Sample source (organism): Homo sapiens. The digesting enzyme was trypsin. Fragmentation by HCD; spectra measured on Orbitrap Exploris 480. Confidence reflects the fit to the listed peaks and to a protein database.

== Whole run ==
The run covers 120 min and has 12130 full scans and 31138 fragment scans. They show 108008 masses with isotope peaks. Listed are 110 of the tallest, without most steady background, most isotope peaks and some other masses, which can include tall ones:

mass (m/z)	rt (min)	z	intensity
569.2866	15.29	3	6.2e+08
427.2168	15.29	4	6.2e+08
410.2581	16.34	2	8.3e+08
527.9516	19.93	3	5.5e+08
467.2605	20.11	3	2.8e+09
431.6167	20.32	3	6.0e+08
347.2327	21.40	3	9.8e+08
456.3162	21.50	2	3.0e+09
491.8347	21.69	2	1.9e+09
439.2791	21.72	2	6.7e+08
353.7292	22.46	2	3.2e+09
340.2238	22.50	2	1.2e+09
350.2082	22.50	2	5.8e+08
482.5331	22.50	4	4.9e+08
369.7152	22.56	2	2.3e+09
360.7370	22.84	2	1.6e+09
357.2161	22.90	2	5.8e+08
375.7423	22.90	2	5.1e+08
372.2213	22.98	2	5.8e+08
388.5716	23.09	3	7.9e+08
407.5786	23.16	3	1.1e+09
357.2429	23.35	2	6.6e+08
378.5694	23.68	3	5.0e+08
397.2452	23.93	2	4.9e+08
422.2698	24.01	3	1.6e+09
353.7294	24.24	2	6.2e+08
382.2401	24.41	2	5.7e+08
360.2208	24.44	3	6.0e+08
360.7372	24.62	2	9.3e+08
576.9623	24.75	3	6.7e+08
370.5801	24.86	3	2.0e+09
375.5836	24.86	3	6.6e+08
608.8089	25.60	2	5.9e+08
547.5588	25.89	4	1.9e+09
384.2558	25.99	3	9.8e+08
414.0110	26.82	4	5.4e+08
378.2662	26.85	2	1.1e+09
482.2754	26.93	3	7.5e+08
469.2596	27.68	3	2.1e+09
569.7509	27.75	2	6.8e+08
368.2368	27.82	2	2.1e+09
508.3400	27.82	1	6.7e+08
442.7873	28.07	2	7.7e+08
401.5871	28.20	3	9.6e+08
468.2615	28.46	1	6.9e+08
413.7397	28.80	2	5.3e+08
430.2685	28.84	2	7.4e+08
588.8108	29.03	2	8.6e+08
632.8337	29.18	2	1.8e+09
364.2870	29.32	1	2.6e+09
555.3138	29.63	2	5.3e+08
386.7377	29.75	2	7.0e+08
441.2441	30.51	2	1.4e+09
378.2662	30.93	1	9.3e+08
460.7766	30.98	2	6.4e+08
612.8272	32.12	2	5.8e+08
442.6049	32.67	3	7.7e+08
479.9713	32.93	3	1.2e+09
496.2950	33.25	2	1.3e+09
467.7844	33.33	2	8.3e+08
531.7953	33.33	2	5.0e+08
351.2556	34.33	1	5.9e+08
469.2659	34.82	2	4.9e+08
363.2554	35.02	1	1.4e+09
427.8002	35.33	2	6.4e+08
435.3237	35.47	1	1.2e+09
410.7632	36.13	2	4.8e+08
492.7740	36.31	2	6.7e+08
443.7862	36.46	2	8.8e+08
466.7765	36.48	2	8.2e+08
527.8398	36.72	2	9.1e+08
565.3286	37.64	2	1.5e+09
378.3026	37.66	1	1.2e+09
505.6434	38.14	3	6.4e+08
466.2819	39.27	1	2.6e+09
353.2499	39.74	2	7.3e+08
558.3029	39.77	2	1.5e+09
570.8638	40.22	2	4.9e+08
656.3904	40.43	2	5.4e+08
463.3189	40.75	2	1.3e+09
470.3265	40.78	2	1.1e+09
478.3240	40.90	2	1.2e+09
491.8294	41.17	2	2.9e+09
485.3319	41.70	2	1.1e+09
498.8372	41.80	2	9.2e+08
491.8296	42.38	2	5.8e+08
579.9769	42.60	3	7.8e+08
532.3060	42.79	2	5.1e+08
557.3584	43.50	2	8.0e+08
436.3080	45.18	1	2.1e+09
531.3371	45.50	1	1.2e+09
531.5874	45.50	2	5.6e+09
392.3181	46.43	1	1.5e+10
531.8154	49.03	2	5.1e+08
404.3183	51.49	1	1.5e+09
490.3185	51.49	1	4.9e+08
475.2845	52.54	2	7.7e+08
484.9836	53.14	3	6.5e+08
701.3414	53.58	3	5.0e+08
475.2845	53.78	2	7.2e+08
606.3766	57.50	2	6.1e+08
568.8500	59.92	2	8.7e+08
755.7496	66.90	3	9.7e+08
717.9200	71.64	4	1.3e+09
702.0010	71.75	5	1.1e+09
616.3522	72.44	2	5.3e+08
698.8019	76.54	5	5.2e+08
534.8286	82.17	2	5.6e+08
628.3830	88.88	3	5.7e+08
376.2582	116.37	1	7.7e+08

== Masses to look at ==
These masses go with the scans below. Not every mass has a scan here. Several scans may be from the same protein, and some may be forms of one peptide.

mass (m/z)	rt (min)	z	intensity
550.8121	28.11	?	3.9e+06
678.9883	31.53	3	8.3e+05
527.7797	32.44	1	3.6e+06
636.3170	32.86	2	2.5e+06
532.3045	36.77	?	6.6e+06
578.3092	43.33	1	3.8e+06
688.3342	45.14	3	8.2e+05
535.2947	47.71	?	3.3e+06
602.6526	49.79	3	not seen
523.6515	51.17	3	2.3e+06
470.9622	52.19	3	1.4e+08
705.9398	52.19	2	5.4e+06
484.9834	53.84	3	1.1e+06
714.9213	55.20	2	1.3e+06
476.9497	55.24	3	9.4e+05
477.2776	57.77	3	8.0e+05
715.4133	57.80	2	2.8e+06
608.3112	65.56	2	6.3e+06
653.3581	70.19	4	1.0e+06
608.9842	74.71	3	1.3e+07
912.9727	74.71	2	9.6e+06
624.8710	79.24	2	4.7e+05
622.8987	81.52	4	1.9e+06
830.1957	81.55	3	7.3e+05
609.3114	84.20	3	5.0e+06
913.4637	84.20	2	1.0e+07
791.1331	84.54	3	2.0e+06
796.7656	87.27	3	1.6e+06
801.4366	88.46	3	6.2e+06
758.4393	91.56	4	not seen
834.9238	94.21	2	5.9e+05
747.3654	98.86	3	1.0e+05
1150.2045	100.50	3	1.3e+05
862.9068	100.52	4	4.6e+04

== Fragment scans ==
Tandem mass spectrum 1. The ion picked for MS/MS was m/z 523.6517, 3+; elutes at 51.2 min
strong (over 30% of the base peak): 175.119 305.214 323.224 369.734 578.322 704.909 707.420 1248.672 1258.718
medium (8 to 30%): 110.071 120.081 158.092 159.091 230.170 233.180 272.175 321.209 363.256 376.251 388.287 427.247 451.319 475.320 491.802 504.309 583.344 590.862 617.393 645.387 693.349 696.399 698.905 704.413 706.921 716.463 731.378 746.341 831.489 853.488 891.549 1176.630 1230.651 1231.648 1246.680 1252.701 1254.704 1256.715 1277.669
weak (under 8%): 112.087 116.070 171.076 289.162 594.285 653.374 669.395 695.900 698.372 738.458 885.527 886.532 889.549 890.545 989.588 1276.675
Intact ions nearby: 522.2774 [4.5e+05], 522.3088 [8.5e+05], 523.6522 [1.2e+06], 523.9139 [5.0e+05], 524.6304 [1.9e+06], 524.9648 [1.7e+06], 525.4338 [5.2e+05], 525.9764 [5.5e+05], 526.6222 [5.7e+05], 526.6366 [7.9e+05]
Annotation: y1+ = 175.119; y3+ = 738.458; y3++ = 369.734; y4+ = 853.488; y4++ = 427.247; b1+ = 376.251; b2+ = 504.309; b3+ = 617.393; b4+ = 716.463; b5+ = 831.489; y1-NH3+ = 158.092; immonium R-NH3 = 112.087; tag ion = 305.214
Peptide call: (tmtpro)-AQLVDMK(tmtpro)R
ID confidence: 99%
Protein: Fibrinogen alpha chain (FGA, P02671)

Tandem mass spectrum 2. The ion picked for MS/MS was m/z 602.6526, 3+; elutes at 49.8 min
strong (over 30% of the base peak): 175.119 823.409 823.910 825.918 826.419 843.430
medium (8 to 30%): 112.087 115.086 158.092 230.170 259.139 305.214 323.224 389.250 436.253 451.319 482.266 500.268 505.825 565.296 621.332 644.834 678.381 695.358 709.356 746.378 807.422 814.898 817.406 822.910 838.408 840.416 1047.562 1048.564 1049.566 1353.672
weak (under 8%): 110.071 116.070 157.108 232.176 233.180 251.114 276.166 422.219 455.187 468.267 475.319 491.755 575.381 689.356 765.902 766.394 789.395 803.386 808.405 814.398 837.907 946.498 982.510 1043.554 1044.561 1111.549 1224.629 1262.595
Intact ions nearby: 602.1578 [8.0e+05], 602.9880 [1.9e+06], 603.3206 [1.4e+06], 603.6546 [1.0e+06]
Annotation: y1+ = 175.119; y2+ = 276.166; y3+ = 389.250; y6+ = 689.356; y7+ = 746.378; y8+ = 843.430; y8++ = 422.219; y9++ = 500.268; y11++ = 621.332; b1+ = 436.253; b2+ = 565.296; b3+ = 678.381; b4+ = 807.422; b5++ = 482.266; b9++ = 644.834; b10++ = 709.356; b11++ = 765.902; y1-H2O+ = 157.108; y1-NH3+ = 158.092; y2-NH3+ = 259.139; y9-NH3+ = 982.510; y9-NH3++ = 491.755; y10-NH3+ = 1111.549; y11-NH3+ = 1224.629; y12-NH3+ = 1353.672; b5-NH3+ = 946.498; b6-NH3+ = 1043.554; PGGNE internal = 455.187; immonium R-NH3 = 112.087; tag ion = 305.214; b6-NH3+ isotope = 1044.561
Peptide call: (tmtpro)-MELERPGGNEITR
ID confidence: 99%
Protein: Fibrinogen alpha chain (FGA, P02671)

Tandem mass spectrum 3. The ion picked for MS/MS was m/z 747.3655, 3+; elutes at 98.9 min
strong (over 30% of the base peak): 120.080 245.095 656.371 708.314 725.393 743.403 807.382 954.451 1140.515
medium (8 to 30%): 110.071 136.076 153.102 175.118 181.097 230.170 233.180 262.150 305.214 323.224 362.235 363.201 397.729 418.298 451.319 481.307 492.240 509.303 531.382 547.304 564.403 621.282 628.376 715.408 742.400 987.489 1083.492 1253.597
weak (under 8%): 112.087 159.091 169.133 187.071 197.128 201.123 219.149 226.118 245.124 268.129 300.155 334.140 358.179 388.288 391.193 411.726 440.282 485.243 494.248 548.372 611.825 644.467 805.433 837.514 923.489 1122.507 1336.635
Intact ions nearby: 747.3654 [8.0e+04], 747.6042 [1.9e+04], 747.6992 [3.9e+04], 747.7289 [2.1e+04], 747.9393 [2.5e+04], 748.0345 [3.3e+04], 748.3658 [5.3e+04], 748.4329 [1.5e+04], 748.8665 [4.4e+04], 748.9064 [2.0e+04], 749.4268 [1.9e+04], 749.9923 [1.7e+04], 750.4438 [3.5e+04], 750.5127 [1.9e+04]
Annotation: y1+ = 175.118; y2+ = 262.150; y3+ = 391.193; y4+ = 492.240; y5+ = 621.282; y6+ = 708.314; y7+ = 807.382; y8+ = 954.451; y9+ = 1083.492; y10+ = 1140.515; y11+ = 1253.597; b1+ = 362.235; b2+ = 509.303; b3+ = 656.371; b4+ = 743.403; b6+ = 987.489; y2-NH3+ = 245.124; y10-H2O+ = 1122.507; y12-CH4SO+ = 1336.635; b4-H2O+ = 725.393; b6-CH4SO+ = 923.489; a2+ = 481.307; a3+ = 628.376; a4+ = 715.408; GE internal = 187.071; PM(ox) internal = 245.095; LGE internal = 300.155; GEF internal = 334.140; PM(ox)L internal = 358.179; immonium R-NH3 = 112.087; immonium F = 120.080; tag ion = 305.214
Peptide call: (tmtpro)-GFFSPM(ox)LGEFVSETESR
ID confidence: 70%
Alternatives: (tmtpro)-GFFSP(ox)MLGEFVSETESR, probability 30%
Too few site-determining ions to place the modification firmly.
Protein: Fibrinogen alpha chain (FGA, P02671)

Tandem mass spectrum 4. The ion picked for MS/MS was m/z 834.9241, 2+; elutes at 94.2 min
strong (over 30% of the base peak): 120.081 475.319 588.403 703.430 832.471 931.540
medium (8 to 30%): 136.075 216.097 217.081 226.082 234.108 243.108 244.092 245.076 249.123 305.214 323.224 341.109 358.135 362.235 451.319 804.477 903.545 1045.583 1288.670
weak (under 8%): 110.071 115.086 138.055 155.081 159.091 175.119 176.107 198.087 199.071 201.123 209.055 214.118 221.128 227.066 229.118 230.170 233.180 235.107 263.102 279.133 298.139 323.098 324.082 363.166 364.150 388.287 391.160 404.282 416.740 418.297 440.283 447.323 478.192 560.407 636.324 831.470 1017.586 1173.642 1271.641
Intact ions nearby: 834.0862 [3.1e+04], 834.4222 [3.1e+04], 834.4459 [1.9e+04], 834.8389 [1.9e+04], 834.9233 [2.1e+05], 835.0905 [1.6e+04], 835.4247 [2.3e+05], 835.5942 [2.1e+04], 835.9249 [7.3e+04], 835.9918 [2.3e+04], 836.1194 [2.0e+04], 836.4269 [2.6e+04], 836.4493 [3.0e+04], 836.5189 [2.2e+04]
Annotation: y2+ = 234.108; b1+ = 362.235; b2+ = 475.319; b3+ = 588.403; b4+ = 703.430; b5+ = 832.471; b6+ = 931.540; b7+ = 1045.583; b8+ = 1173.642; b9+ = 1288.670; y2-H2O+ = 216.097; y2-NH3+ = 217.081; y3-H2O+ = 363.166; y3-NH3+ = 364.150; y4-H2O+ = 478.192; b9-NH3+ = 1271.641; a2+ = 447.323; a3+ = 560.407; a5+ = 804.477; a6+ = 903.545; a7+ = 1017.586; ID-CO internal = 201.123; VN internal = 214.118; FT-CO internal = 221.128; DE-H2O internal = 227.066; ID internal = 229.118; DF-CO internal = 235.107; NQ internal = 243.108; QD internal = 244.092; DE internal = 245.076; FT internal = 249.123; DF internal = 263.102; NQD internal = 358.135; QDF internal = 391.160; immonium F = 120.081; tag ion = 305.214
Peptide call: (tmtpro)-GLIDEVNQDFTN
ID confidence: 99%
Protein: Fibrinogen alpha chain (FGA, P02671)

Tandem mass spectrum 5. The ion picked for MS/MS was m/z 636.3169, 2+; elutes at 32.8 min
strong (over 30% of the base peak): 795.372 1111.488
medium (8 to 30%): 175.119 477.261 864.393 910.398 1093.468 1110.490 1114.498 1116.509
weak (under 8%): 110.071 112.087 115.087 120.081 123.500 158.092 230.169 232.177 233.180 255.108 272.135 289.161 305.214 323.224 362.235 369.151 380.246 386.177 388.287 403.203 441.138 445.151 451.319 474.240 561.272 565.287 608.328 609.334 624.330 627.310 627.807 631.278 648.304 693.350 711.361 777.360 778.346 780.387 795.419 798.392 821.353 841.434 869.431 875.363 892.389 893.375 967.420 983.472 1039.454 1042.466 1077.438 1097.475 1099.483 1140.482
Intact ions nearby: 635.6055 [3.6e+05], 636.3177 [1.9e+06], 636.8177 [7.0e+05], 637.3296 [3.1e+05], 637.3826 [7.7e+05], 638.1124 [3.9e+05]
Annotation: y1+ = 175.119; y2+ = 289.161; y3+ = 403.203; y4+ = 474.240; y5+ = 561.272; y6+ = 648.304; y7+ = 795.372; y8+ = 910.398; b1+ = 362.235; b2+ = 477.261; b3+ = 624.330; b4+ = 711.361; b5+ = 798.392; b6+ = 869.431; b7+ = 983.472; y1-NH3+ = 158.092; y2-NH3+ = 272.135; y3-NH3+ = 386.177; y6-NH3+ = 631.278; y7-H2O+ = 777.360; y7-NH3+ = 778.346; y8-H2O+ = 892.389; y8-NH3+ = 893.375; b4-H2O+ = 693.350; b5-H2O+ = 780.387; a6+ = 841.434; prec-H2O++ = 627.310; prec-NH3++ = 627.807; immonium R-NH3 = 112.087; immonium F = 120.081; tag ion = 305.214
Peptide call: (tmtpro)-GDFSSANNR
ID confidence: 99%
Protein: Fibrinogen alpha chain (FGA, P02671)

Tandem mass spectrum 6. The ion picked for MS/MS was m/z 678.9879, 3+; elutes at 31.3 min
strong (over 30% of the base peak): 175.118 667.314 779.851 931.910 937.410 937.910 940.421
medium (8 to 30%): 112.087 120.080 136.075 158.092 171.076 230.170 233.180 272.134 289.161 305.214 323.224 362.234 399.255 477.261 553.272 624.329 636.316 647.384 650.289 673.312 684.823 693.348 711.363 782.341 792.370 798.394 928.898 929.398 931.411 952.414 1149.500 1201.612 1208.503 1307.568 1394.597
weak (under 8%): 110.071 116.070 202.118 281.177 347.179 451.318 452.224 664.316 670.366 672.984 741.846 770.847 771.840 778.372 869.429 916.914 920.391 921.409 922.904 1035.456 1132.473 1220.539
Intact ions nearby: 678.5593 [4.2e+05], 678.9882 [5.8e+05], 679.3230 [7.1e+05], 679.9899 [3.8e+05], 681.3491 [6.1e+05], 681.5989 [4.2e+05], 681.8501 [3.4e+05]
Against scan 5, the neutral mass is about 763.32 Da heavier. The peaks in common include scan 5's b1+, b2+, b3+, b4+, b5+, b6+, y1+ and y2+.
Annotation: y1+ = 175.118; y2+ = 289.161; y3+ = 452.224; y4+ = 553.272; y5+ = 667.314; y6+ = 782.341; y13++ = 779.851; b1+ = 362.234; b2+ = 477.261; b3+ = 624.329; b4+ = 711.363; b5+ = 798.394; b6+ = 869.429; b10++ = 684.823; b11++ = 741.846; b12++ = 792.370; y1-NH3+ = 158.092; y2-NH3+ = 272.134; y5-NH3+ = 650.289; y7-NH3+ = 921.409; y8-NH3+ = 1035.456; y9-NH3+ = 1149.500; y10-NH3+ = 1220.539; y11-NH3+ = 1307.568; y12-NH3+ = 1394.597; y13-H2O++ = 770.847; b4-H2O+ = 693.348; prec-H2O+++ = 672.984; prec-NH3+++ = 673.312; immonium R-NH3 = 112.087; immonium F = 120.080; immonium Y = 136.075; tag ion = 305.214
Peptide call: (tmtpro)-GDFSSANNRDNTYNR
ID confidence: 99%
Protein: Fibrinogen alpha chain (FGA, P02671)

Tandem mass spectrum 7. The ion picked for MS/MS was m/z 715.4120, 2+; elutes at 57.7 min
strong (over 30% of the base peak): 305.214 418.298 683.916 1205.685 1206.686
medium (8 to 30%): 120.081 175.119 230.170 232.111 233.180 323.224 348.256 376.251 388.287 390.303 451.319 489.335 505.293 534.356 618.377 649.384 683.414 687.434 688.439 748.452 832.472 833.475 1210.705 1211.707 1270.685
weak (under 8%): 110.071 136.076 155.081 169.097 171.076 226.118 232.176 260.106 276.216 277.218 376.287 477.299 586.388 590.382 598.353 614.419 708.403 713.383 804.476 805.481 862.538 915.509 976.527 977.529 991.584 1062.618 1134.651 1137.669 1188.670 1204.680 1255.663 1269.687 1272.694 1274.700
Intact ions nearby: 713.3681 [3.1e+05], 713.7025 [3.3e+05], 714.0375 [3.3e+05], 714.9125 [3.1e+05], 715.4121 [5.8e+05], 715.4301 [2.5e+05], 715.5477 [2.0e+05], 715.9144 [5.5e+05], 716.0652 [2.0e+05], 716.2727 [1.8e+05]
Annotation: y1+ = 451.319; y2+ = 598.353; y3+ = 713.383; b1+ = 376.251; b2+ = 505.293; b3+ = 618.377; b5+ = 832.472; y2-CH4SO+ = 534.356; y3-CH4SO+ = 649.384; y4-CH4SO+ = 748.452; b6-CH4SO+ = 915.509; a1+ = 348.256; a2+ = 477.299; a3+ = 590.382; a5+ = 804.476; prec-CH4SO++ = 683.414; tag ion = 305.214; a5+ isotope = 805.481
Peptide call: (tmtpro)-AQ(deam)LVDM(ox)K(tmtpro)
ID confidence: 99%
Protein: Fibrinogen alpha chain (FGA, P02671)

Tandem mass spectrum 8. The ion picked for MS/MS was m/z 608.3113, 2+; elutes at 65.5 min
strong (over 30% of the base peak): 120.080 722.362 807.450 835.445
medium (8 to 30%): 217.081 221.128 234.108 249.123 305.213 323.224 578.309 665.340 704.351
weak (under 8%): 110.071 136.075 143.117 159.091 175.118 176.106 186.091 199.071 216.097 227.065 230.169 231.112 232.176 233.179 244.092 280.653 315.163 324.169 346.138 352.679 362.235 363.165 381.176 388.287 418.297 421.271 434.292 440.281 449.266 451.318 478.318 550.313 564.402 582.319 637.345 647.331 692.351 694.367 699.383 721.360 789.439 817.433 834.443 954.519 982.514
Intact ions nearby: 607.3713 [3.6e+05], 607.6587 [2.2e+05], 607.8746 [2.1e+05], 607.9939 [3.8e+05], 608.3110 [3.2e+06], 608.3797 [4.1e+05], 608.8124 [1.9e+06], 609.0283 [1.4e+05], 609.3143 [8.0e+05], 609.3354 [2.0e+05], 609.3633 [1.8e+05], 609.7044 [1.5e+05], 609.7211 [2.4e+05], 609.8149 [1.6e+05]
Annotation: y2+ = 234.108; y3+ = 381.176; b1+ = 362.235; b2+ = 449.266; b3+ = 578.309; b4+ = 665.340; b5+ = 722.362; b6+ = 835.445; b7+ = 982.514; y2-H2O+ = 216.097; y2-NH3+ = 217.081; y3-H2O+ = 363.165; b4-H2O+ = 647.331; b5-H2O+ = 704.351; b6-H2O+ = 817.433; a2+ = 421.271; a3+ = 550.313; a4+ = 637.345; a5+ = 694.367; a6+ = 807.450; a7+ = 954.519; FT-CO internal = 221.128; FT-H2O internal = 231.112; FT internal = 249.123; immonium F = 120.080; tag ion = 305.213
Peptide call: (tmtpro)-GSESGIFTN
ID confidence: 99%
Protein: Fibrinogen alpha chain (FGA, P02671)

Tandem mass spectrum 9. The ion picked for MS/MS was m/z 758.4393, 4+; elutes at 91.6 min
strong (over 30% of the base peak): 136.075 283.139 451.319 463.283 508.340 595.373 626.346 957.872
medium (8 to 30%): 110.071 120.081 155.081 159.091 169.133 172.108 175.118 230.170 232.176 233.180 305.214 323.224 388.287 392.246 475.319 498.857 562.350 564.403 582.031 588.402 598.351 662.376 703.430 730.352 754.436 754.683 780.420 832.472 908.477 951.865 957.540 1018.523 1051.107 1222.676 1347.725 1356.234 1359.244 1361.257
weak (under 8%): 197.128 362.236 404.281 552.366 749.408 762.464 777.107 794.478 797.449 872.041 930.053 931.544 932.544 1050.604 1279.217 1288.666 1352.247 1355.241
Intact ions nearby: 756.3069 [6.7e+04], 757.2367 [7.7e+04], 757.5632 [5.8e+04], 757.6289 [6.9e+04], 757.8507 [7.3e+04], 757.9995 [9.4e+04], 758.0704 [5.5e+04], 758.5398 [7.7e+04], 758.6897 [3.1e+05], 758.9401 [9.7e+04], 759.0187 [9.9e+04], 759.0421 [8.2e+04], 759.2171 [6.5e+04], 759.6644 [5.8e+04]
Annotation: y1+ = 451.319; y2+ = 564.403; y3++ = 498.857; y9++ = 872.041; y12++ = 1050.604; b1+ = 362.236; b2+ = 475.319; b3+ = 588.402; b4+ = 703.430; b5+ = 832.472; b6+ = 931.544; b9+ = 1288.666; immonium F = 120.081; tag ion = 305.214; b6+ isotope = 932.544; y12++ isotope = 1051.107
Peptide call: (tmtpro)-GLIDEVNQDFTN(deam)RINK(tmtpro)LK(tmtpro)
ID confidence: 50%
Alternatives: (tmtpro)-GLIDEVNQDFTNRIN(deam)K(tmtpro)LK(tmtpro), probability 45%
Too few site-determining ions to place the modification firmly.
Protein: Fibrinogen alpha chain (FGA, P02671)

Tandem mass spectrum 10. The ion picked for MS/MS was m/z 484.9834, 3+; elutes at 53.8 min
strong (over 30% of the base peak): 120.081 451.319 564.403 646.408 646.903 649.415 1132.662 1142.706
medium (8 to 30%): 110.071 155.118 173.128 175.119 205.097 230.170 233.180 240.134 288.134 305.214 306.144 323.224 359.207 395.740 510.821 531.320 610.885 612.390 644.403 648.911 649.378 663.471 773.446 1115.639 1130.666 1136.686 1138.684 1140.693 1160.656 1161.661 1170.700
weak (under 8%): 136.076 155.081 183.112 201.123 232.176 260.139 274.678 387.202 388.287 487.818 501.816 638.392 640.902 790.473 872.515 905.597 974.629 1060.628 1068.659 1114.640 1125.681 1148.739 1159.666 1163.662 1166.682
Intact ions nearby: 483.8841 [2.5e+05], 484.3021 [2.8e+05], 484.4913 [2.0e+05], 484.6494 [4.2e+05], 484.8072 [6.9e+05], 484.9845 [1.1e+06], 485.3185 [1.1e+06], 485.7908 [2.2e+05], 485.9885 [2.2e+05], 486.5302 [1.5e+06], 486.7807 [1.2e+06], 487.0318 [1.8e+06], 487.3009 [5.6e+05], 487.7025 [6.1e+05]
Annotation: y1+ = 451.319; y2+ = 564.403; y3+ = 663.471; y5+ = 905.597; b2++ = 274.678; b4+ = 790.473; b4++ = 395.740; b6++ = 501.816; b2-NH3+ = 531.320; b3-NH3+ = 644.403; b4-NH3+ = 773.446; b5-NH3+ = 872.515; tag ion = 305.214
Peptide call: (tmtpro)-SRIEVLK(tmtpro)
ID confidence: 95%
Protein: Fibrinogen alpha chain (FGA, P02671)

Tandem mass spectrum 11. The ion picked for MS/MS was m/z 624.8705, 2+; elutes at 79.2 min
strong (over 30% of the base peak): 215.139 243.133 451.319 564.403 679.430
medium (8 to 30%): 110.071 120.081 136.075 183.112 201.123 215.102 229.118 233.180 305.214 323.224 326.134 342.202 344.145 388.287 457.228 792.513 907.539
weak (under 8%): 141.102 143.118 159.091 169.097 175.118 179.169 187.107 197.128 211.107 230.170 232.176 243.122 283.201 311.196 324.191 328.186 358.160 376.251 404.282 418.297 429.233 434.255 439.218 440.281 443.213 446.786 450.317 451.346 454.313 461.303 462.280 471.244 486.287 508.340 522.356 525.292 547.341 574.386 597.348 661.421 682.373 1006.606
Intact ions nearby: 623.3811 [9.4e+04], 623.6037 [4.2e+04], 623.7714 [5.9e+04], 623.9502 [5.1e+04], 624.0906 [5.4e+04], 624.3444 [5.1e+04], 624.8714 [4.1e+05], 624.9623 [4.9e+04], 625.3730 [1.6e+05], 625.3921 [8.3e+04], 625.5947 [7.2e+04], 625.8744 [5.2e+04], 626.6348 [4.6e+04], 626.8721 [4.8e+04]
Annotation: y1+ = 451.319; y2+ = 564.403; y3+ = 679.430; y4+ = 792.513; y5+ = 907.539; y6+ = 1006.606; b2+ = 243.133; b3+ = 342.202; b4+ = 457.228; y3-H2O+ = 661.421; b3-H2O+ = 324.191; b4-H2O+ = 439.218; a2+ = 215.139; a4+ = 429.233; VD-CO internal = 187.107; EV-CO internal = 201.123; EV-H2O internal = 211.107; VD internal = 215.102; EV internal = 229.118; EVD-H2O internal = 326.134; VDI internal = 328.186; EVD internal = 344.145; VDID internal = 443.213; tag ion = 305.214
Peptide call: LEVDIDIK(tmtpro)
ID confidence: 99%
Protein: Fibrinogen alpha chain (FGA, P02671)

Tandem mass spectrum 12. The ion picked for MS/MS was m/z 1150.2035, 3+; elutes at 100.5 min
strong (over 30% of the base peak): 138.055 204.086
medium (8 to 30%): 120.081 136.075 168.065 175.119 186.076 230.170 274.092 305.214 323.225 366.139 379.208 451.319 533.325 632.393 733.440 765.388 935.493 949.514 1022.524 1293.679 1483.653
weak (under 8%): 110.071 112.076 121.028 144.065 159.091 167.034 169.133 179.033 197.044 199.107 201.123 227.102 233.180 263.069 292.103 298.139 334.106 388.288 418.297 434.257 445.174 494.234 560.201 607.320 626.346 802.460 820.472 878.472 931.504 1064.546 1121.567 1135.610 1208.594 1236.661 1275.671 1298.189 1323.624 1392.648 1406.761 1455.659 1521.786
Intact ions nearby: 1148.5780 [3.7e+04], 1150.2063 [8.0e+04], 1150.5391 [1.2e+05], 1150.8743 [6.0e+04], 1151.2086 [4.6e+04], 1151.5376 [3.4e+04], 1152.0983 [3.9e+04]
Annotation: y1+ = 175.119; y3+ = 379.208; y4+ = 494.234; y5+ = 607.320; y7+ = 765.388; y8+ = 878.472; y9+ = 935.493; y10+ = 1022.524; y11+ = 1135.610; y12+ = 1236.661; y13+ = 1293.679; y14+ = 1406.761; y15+ = 1521.786; b1+ = 434.257; b2+ = 533.325; b3+ = 632.393; b4+ = 733.440; b5+ = 820.472; b6+ = 949.514; b7+ = 1064.546; b8+ = 1121.567; b9+ = 1208.594; b10+ = 1323.624; b11+ = 1483.653; y13-H2O+ = 1275.671; b5-H2O+ = 802.460; b6-H2O+ = 931.504; a11+ = 1455.659; PE-CO internal = 199.107; VT internal = 201.123; PE internal = 227.102; M(ox)D internal = 263.069; PEA internal = 298.139; AM(ox)D internal = 334.106; PEAM(ox) internal = 445.174; PEAM(ox)D internal = 560.201; immonium F = 120.081; tag ion = 305.214
Peptide call: (tmtpro)-EVVTSEDGSDC(cam)PEAM(ox)DLGTLSGIGTLDGFR
ID confidence: 99%
Protein: Fibrinogen alpha chain (FGA, P02671)

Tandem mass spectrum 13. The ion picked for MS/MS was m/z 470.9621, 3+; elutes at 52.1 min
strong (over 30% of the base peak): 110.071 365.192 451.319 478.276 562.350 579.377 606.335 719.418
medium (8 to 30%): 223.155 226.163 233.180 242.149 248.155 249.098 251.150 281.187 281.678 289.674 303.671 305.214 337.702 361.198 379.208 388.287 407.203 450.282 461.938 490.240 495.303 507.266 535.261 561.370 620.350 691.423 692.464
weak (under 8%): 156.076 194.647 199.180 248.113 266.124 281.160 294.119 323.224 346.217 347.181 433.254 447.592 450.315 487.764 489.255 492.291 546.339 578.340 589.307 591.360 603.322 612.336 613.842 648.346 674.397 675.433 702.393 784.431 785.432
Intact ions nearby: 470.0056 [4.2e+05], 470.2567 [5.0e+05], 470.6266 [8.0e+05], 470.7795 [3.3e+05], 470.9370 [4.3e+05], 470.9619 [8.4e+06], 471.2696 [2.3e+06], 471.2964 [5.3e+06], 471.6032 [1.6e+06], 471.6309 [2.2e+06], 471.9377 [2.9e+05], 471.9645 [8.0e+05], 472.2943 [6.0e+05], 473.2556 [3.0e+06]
Annotation: y1+ = 451.319; y1++ = 226.163; y2+ = 579.377; y3+ = 692.464; b3+ = 365.192; b4+ = 478.276; b5+ = 606.335; b5++ = 303.671; b6+ = 719.418; y2-H2O+ = 561.370; y2-NH3+ = 562.350; y2-NH3++ = 281.678; y3-NH3+ = 675.433; b3-H2O+ = 347.181; b5-NH3+ = 589.307; b6-NH3+ = 702.393; a4+ = 450.282; a5+ = 578.340; a6+ = 691.423; HI-CO internal = 223.155; IQ internal = 242.149; HI internal = 251.150; QH internal = 266.124; QHI internal = 379.208; HIQL internal = 492.291; QHIQ internal = 507.266; immonium H = 110.071; tag ion = 305.214
Peptide call: VQHIQLLQK(tmtpro)
ID confidence: 99%
Protein: Fibrinogen alpha chain (FGA, P02671)

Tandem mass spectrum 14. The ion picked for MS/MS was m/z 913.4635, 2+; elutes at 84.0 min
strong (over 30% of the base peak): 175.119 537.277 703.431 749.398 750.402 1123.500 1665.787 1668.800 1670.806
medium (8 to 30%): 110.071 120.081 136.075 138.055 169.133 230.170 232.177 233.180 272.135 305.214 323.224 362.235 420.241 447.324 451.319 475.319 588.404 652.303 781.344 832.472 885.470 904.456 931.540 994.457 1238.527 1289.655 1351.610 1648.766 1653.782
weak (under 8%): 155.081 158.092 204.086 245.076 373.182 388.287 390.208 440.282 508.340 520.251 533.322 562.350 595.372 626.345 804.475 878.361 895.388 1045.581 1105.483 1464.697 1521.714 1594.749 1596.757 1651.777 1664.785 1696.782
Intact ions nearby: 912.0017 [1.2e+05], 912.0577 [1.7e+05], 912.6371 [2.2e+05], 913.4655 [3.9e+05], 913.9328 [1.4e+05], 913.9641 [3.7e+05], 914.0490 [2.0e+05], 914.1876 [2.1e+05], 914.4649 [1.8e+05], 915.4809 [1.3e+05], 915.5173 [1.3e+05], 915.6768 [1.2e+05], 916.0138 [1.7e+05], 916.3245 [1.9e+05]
Compared with scan 4, the neutral mass is about 157.08 Da heavier. Shared peaks include that scan's b1+, b2+, b3+, b4+, b5+, b6+ and b7+.
Annotation: y1+ = 175.119; y3+ = 390.208; y4+ = 537.277; y5+ = 652.303; y6+ = 781.344; y7+ = 895.388; y8+ = 994.457; y9+ = 1123.500; y10+ = 1238.527; y11+ = 1351.610; y12+ = 1464.697; b1+ = 362.235; b2+ = 475.319; b3+ = 588.404; b4+ = 703.431; b5+ = 832.472; b6+ = 931.540; b7+ = 1045.581; b9+ = 1289.655; y1-NH3+ = 158.092; y2-NH3+ = 272.135; y3-NH3+ = 373.182; y4-NH3+ = 520.251; y7-NH3+ = 878.361; y9-H2O+ = 1105.483; a2+ = 447.324; a5+ = 804.475; prec-H2O++ = 904.456; DE internal = 245.076; immonium F = 120.081; tag ion = 305.214
Peptide call: (tmtpro)-GLIDEVNQ(deam)DFTNR
ID confidence: 99%
Protein: Fibrinogen alpha chain (FGA, P02671)

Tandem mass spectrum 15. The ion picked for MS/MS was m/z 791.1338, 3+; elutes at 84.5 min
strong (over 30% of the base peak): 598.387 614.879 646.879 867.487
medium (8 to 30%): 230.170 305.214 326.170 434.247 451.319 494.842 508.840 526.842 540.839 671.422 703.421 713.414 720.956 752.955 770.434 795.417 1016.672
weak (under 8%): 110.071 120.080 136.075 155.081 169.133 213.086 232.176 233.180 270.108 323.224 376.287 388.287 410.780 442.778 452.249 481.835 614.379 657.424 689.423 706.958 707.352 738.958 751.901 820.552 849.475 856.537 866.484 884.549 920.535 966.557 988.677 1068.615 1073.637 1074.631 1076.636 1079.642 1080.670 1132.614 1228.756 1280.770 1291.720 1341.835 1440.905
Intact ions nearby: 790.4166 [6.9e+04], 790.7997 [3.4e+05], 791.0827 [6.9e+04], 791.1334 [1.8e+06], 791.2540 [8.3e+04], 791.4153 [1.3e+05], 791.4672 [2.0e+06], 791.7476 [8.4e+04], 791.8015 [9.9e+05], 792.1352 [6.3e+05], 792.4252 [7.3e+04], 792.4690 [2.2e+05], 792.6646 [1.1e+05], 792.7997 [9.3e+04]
Annotation: y1+ = 451.319; y2+ = 598.387; y3+ = 713.414; y4+ = 770.434; y5+ = 867.487; y5++ = 434.247; y6+ = 966.557; y7+ = 1079.642; y9+ = 1291.720; b1+ = 452.249; b2+ = 884.549; b2++ = 442.778; b4+ = 1080.670; b4++ = 540.839; b6++ = 646.879; b7++ = 703.421; b8++ = 752.955; b2-CH4SO+ = 820.552; b4-CH4SO+ = 1016.672; b6-CH4SO+ = 1228.756; b7-CH4SO+ = 1341.835; b8-CH4SO+ = 1440.905; PG internal = 155.081; PD internal = 213.086; PGN(deam) internal = 270.108; PDL internal = 326.170; immonium F = 120.080; tag ion = 305.214
Peptide call: (tmtpro)-M(ox)K(tmtpro)PVPDLVPGN(deam)FK(tmtpro)
ID confidence: 99%
Protein: Fibrinogen alpha chain (FGA, P02671)

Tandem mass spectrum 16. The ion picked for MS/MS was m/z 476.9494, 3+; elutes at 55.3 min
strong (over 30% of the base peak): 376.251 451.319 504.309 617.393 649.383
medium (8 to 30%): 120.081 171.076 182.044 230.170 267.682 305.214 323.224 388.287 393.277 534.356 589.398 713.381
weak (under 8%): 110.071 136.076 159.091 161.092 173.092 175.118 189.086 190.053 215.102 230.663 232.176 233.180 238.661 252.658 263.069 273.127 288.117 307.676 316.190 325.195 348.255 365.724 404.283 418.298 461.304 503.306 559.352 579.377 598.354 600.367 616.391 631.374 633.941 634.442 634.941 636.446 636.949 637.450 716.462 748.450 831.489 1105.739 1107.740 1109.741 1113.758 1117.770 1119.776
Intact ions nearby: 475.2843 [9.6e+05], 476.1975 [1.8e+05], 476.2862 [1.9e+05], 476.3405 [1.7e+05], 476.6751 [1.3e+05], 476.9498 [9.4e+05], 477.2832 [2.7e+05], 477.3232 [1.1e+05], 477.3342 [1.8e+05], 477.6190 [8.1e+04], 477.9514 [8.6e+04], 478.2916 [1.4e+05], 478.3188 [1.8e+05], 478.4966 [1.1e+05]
Relative to scan 7, this peptide measures about 0.98 Da lighter. The peaks in common include that scan's b1+, y1+, y2+ and y3+. Moved by the same mass: that scan's b2+ to 504.309, b3+ to 617.393, b5+ to 831.489.
Annotation: y1+ = 451.319; y2+ = 598.354; y3+ = 713.381; b1+ = 376.251; b2+ = 504.309; b3+ = 617.393; b4+ = 716.462; b5+ = 831.489; y2-CH4SO+ = 534.356; y3-CH4SO+ = 649.383; y4-CH4SO+ = 748.450; b3-NH3+ = 600.367; a1+ = 348.255; a3+ = 589.398; VD internal = 215.102; DM(ox) internal = 263.069; tag ion = 305.214
Peptide call: (tmtpro)-AQLVDM(ox)K(tmtpro)
ID confidence: 99%
Protein: Fibrinogen alpha chain (FGA, P02671)

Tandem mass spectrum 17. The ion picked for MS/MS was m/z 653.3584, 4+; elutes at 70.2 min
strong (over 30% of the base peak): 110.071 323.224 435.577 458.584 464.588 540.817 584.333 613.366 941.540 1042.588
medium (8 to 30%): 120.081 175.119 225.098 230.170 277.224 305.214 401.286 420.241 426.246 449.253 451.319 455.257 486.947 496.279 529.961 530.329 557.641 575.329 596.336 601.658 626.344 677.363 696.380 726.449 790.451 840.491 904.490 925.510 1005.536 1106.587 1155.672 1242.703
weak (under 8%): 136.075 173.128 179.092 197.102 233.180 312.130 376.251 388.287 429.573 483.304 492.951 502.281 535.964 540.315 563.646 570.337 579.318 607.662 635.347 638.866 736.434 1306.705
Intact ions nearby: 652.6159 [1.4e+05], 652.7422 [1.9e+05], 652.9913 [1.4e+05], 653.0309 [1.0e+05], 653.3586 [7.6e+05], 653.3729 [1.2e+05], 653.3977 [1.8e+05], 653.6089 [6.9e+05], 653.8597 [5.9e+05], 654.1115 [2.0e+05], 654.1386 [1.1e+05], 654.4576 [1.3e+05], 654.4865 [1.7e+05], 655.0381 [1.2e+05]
Annotation: y1+ = 175.119; y3+ = 401.286; y4+ = 530.329; y5+ = 677.363; y6+ = 790.451; y7+ = 904.490; y8+ = 1005.536; y9+ = 1106.587; y11+ = 1306.705; b3++ = 483.304; b4++ = 540.817; b5++ = 584.333; b6+++ = 435.577; b7++ = 696.380; b7+++ = 464.588; b8+++ = 502.281; b9+++ = 535.964; b11+++ = 607.662; y5-CH4SO+ = 613.366; y6-CH4SO+ = 726.449; y7-CH4SO+ = 840.491; y8-CH4SO+ = 941.540; y9-CH4SO+ = 1042.588; y10-CH4SO+ = 1155.672; y11-CH4SO+ = 1242.703; b5-H2O++ = 575.329; SH-CO internal = 197.102; SH internal = 225.098; SHS internal = 312.130; immonium H = 110.071; tag ion = 305.214
Peptide call: (tmtpro)-NNK(tmtpro)DSHSLTTNIM(ox)EILR
ID confidence: 99%
Protein: Fibrinogen alpha chain (FGA, P02671)

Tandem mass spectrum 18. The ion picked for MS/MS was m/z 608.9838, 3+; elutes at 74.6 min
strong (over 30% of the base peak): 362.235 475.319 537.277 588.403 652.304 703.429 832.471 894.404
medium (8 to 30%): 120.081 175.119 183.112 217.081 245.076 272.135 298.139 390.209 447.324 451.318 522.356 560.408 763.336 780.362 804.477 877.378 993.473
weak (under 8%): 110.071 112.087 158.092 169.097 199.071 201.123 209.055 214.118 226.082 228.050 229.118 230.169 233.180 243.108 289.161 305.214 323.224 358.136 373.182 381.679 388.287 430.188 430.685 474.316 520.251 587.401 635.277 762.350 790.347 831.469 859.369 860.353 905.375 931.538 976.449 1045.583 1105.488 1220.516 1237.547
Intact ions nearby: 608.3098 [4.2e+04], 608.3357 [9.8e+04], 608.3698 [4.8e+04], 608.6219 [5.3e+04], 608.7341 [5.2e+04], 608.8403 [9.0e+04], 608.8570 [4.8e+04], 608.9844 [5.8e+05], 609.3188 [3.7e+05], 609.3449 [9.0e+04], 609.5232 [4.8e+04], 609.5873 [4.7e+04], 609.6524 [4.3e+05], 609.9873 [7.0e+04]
Relative to scan 14, this peptide measures about 0.98 Da lighter. Recurring here: scan 14's b4+, b5+, b6+, b7+, y1+, y3+, y4+ and y5+. Moved by the same mass: scan 14's y6+ to 780.362, y7+ to 894.404, y8+ to 993.473, y10+ to 1237.547.
Annotation: y1+ = 175.119; y2+ = 289.161; y3+ = 390.209; y4+ = 537.277; y5+ = 652.304; y6+ = 780.362; y7+ = 894.404; y8+ = 993.473; y10+ = 1237.547; b1+ = 362.235; b2+ = 475.319; b3+ = 588.403; b4+ = 703.429; b5+ = 832.471; b6+ = 931.538; b7+ = 1045.583; y1-NH3+ = 158.092; y2-NH3+ = 272.135; y3-NH3+ = 373.182; y4-NH3+ = 520.251; y5-NH3+ = 635.277; y6-H2O+ = 762.350; y6-NH3+ = 763.336; y6-H2O++ = 381.679; y7-NH3+ = 877.378; y8-NH3+ = 976.449; y9-NH3+ = 1105.488; y10-NH3+ = 1220.516; a2+ = 447.324; a3+ = 560.408; a5+ = 804.477; ID-CO internal = 201.123; VN internal = 214.118; DE-CO internal = 217.081; ID internal = 229.118; NQ internal = 243.108; DE internal = 245.076; NQD internal = 358.136; immonium R-NH3 = 112.087; immonium F = 120.081; tag ion = 305.214
Peptide call: (tmtpro)-GLIDEVNQDFTNR
ID confidence: 99%
Protein: Fibrinogen alpha chain (FGA, P02671)

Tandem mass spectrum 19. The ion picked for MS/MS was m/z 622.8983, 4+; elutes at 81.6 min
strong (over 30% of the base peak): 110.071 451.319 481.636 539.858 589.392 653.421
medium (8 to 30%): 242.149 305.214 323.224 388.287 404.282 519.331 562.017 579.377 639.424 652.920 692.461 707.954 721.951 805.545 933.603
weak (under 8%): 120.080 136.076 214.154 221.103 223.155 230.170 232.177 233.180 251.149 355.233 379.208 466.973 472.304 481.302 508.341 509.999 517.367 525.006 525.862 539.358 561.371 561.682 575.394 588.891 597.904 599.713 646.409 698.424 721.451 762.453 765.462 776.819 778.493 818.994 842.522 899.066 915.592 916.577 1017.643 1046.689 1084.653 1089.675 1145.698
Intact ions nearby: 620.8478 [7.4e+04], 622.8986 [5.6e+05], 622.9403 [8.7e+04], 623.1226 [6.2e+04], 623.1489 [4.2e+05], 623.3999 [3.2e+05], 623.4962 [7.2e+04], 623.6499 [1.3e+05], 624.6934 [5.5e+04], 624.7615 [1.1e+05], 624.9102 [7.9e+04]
Against scan 13, this peptide measures about 1077.70 Da heavier. The peaks in common include that scan's y1+, y2+ and y3+. Shifted by that mass, divided by the ion's charge: scan 13's b5++ to 842.522 (b9++ here).
Annotation: y1+ = 451.319; y2+ = 579.377; y3+ = 692.461; y4+ = 805.545; y5+ = 933.603; y6+ = 1046.689; b1+ = 404.282; b2+ = 517.367; b3+ = 646.409; b4++ = 539.858; b5++ = 589.392; b6++ = 653.421; b7++ = 721.951; b7+++ = 481.636; b8++ = 778.493; b8+++ = 519.331; b9++ = 842.522; b9+++ = 562.017; b10++ = 899.066; b10+++ = 599.713; y2-H2O+ = 561.371; y5-NH3+ = 916.577; IQ-CO internal = 214.154; HI-CO internal = 223.155; IQ internal = 242.149; HI internal = 251.149; IQL internal = 355.233; QHI internal = 379.208; immonium H = 110.071; tag ion = 305.214
Peptide call: (tmtpro)-VIEK(tmtpro)VQHIQLLQK(tmtpro)
ID confidence: 99%
Protein: Fibrinogen alpha chain (FGA, P02671)

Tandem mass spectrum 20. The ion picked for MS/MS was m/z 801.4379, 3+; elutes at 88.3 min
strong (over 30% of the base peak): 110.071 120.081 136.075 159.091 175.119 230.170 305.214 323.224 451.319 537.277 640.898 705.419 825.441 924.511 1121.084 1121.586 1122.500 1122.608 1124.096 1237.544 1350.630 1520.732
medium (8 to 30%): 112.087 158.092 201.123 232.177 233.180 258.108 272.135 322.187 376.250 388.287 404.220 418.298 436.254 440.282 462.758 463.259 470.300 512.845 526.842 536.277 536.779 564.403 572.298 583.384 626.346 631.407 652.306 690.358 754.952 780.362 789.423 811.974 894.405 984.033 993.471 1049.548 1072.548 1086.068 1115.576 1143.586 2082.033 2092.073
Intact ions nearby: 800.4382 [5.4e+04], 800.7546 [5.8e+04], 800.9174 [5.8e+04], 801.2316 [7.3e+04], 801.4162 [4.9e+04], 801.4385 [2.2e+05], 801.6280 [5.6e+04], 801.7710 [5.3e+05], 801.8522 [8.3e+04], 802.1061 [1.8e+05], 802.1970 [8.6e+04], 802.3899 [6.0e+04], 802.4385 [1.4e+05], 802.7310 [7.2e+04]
Annotation: -
Peptide call: unassigned

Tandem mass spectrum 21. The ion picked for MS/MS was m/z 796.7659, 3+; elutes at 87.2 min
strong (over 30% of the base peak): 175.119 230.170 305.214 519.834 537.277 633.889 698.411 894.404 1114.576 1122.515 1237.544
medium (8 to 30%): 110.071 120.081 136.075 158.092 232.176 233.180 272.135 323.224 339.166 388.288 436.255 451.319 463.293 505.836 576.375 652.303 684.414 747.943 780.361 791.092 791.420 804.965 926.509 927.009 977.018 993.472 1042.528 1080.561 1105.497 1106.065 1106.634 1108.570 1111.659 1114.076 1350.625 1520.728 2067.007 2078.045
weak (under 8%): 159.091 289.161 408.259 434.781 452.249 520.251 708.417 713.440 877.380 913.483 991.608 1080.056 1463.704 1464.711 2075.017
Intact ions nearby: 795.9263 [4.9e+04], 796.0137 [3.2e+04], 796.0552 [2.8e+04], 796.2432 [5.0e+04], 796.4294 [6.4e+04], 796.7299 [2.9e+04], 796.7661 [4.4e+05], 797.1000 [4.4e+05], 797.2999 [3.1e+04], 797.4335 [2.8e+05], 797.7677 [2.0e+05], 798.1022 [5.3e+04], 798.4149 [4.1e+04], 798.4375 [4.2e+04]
Relative to scan 18, this peptide measures about 563.35 Da heavier. The peaks in common include scan 18's y1+, y2+, y4+, y5+, y6+, y7+, y8+ and y10+.
Annotation: y1+ = 175.119; y2+ = 289.161; y4+ = 537.277; y5+ = 652.303; y6+ = 780.361; y7+ = 894.404; y8+ = 993.472; y9+ = 1122.515; y10+ = 1237.544; y11+ = 1350.625; y12+ = 1463.704; y13+ = 1520.728; y14++ = 977.018; b1+ = 436.255; b2++ = 434.781; b3++ = 463.293; b4++ = 519.834; b5++ = 576.375; b6++ = 633.889; b7++ = 698.411; b8++ = 747.943; b9++ = 804.965; b11++ = 926.509; y1-NH3+ = 158.092; y2-NH3+ = 272.135; y4-NH3+ = 520.251; y7-NH3+ = 877.380; y9-NH3+ = 1105.497; a1+ = 408.259; prec-NH3+++ = 791.092; immonium F = 120.081; tag ion = 305.214; prec-NH3+++ isotope = 791.420; b11++ isotope = 927.009; y12+ isotope = 1464.711
Peptide call: (tmtpro)-MK(tmtpro)GLIDEVNQDFTNR
ID confidence: 99%
Protein: Fibrinogen alpha chain (FGA, P02671)

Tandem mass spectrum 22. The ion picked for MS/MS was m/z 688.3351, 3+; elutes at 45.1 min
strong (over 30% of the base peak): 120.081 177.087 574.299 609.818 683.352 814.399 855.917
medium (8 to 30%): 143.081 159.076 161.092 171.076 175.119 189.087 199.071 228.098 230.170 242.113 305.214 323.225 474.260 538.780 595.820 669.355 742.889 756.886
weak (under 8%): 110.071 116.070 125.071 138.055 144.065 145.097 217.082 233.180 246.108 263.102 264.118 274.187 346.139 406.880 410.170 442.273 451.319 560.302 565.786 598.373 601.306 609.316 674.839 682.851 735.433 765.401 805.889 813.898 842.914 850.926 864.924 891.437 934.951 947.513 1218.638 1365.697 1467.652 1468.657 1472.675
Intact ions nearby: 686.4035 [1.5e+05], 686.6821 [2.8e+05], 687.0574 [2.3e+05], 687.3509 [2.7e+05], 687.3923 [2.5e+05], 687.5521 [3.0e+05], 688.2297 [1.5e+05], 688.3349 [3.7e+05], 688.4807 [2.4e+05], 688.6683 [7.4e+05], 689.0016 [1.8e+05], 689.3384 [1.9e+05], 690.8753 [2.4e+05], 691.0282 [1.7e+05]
Annotation: y2+ = 177.087; y3+ = 264.118; b1+ = 442.273; b2+ = 598.373; b3+ = 735.433; b5+ = 947.513; b5++ = 474.260; b6++ = 538.780; b7++ = 574.299; b8+ = 1218.638; b8++ = 609.818; b9+ = 1365.697; b9++ = 683.352; b10++ = 756.886; b11++ = 814.399; b12++ = 864.924; y2-H2O+ = 159.076; y3-H2O+ = 246.108; b7-NH3++ = 565.786; b8-NH3++ = 601.306; b9-NH3++ = 674.839; b11-NH3++ = 805.889; b12-H2O++ = 855.917; b13-H2O++ = 891.437; b14-H2O++ = 934.951; AA internal = 143.081; ST-CO internal = 161.092; ST-H2O internal = 171.076; ST internal = 189.087; DT-H2O internal = 199.071; DT internal = 217.082; FD internal = 263.102; FFD internal = 410.170; immonium H = 110.071; immonium F = 120.081; tag ion = 305.214
Peptide call: (tmtpro)-HRHPDEAAFFDTASTG
ID confidence: 99%
Protein: Fibrinogen alpha chain (FGA, P02671)

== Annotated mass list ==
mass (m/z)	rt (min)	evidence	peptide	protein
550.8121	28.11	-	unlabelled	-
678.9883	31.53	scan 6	(tmtpro)-GDFSSANNRDNTYNR	FGA
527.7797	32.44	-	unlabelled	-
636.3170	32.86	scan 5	(tmtpro)-GDFSSANNR	FGA
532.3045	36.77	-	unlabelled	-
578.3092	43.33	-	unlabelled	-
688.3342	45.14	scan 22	(tmtpro)-HRHPDEAAFFDTASTG	FGA
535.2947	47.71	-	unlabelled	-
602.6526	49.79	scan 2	(tmtpro)-MELERPGGNEITR	FGA
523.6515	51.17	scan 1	(tmtpro)-AQLVDMK(tmtpro)R	FGA
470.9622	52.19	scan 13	VQHIQLLQK(tmtpro)	FGA
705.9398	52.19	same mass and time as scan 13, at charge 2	VQHIQLLQK(tmtpro)	FGA
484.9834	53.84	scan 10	(tmtpro)-SRIEVLK(tmtpro)	FGA
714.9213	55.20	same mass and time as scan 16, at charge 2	(tmtpro)-AQLVDM(ox)K(tmtpro)	FGA
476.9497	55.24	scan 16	(tmtpro)-AQLVDM(ox)K(tmtpro)	FGA
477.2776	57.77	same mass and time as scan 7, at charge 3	(tmtpro)-AQ(deam)LVDM(ox)K(tmtpro)	FGA
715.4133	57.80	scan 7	(tmtpro)-AQ(deam)LVDM(ox)K(tmtpro)	FGA
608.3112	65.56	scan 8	(tmtpro)-GSESGIFTN	FGA
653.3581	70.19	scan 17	(tmtpro)-NNK(tmtpro)DSHSLTTNIM(ox)EILR	FGA
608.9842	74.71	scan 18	(tmtpro)-GLIDEVNQDFTNR	FGA
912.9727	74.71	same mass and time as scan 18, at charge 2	(tmtpro)-GLIDEVNQDFTNR	FGA
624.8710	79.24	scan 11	LEVDIDIK(tmtpro)	FGA
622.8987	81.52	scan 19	(tmtpro)-VIEK(tmtpro)VQHIQLLQK(tmtpro)	FGA
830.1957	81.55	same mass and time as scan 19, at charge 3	(tmtpro)-VIEK(tmtpro)VQHIQLLQK(tmtpro)	FGA
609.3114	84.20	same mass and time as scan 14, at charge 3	(tmtpro)-GLIDEVNQ(deam)DFTNR	FGA
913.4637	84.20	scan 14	(tmtpro)-GLIDEVNQ(deam)DFTNR	FGA
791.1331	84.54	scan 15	(tmtpro)-M(ox)K(tmtpro)PVPDLVPGN(deam)FK(tmtpro)	FGA
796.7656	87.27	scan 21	(tmtpro)-MK(tmtpro)GLIDEVNQDFTNR	FGA
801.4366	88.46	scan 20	unlabelled	-
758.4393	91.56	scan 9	(tmtpro)-GLIDEVNQDFTN(deam)RINK(tmtpro)LK(tmtpro) (site uncertain)	FGA
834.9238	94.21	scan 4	(tmtpro)-GLIDEVNQDFTN	FGA
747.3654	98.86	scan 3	(tmtpro)-GFFSPM(ox)LGEFVSETESR (site uncertain)	FGA
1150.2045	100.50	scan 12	(tmtpro)-EVVTSEDGSDC(cam)PEAM(ox)DLGTLSGIGTLDGFR	FGA
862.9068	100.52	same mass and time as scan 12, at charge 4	(tmtpro)-EVVTSEDGSDC(cam)PEAM(ox)DLGTLSGIGTLDGFR	FGA

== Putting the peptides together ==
- Scans 1, 2, 3, 4, 5, 6, 7, 8, 9, 10, 11, 12, 13, 14, 15, 16, 17, 18, 19, 21 and 22: 19 peptides of Fibrinogen alpha chain (FGA, P02671). These scans cover residues 70-89, 98-129, 136-142, 145-157, 161-176, 226-238, 259-271, 481-526 and 531-556 of its 866 residues.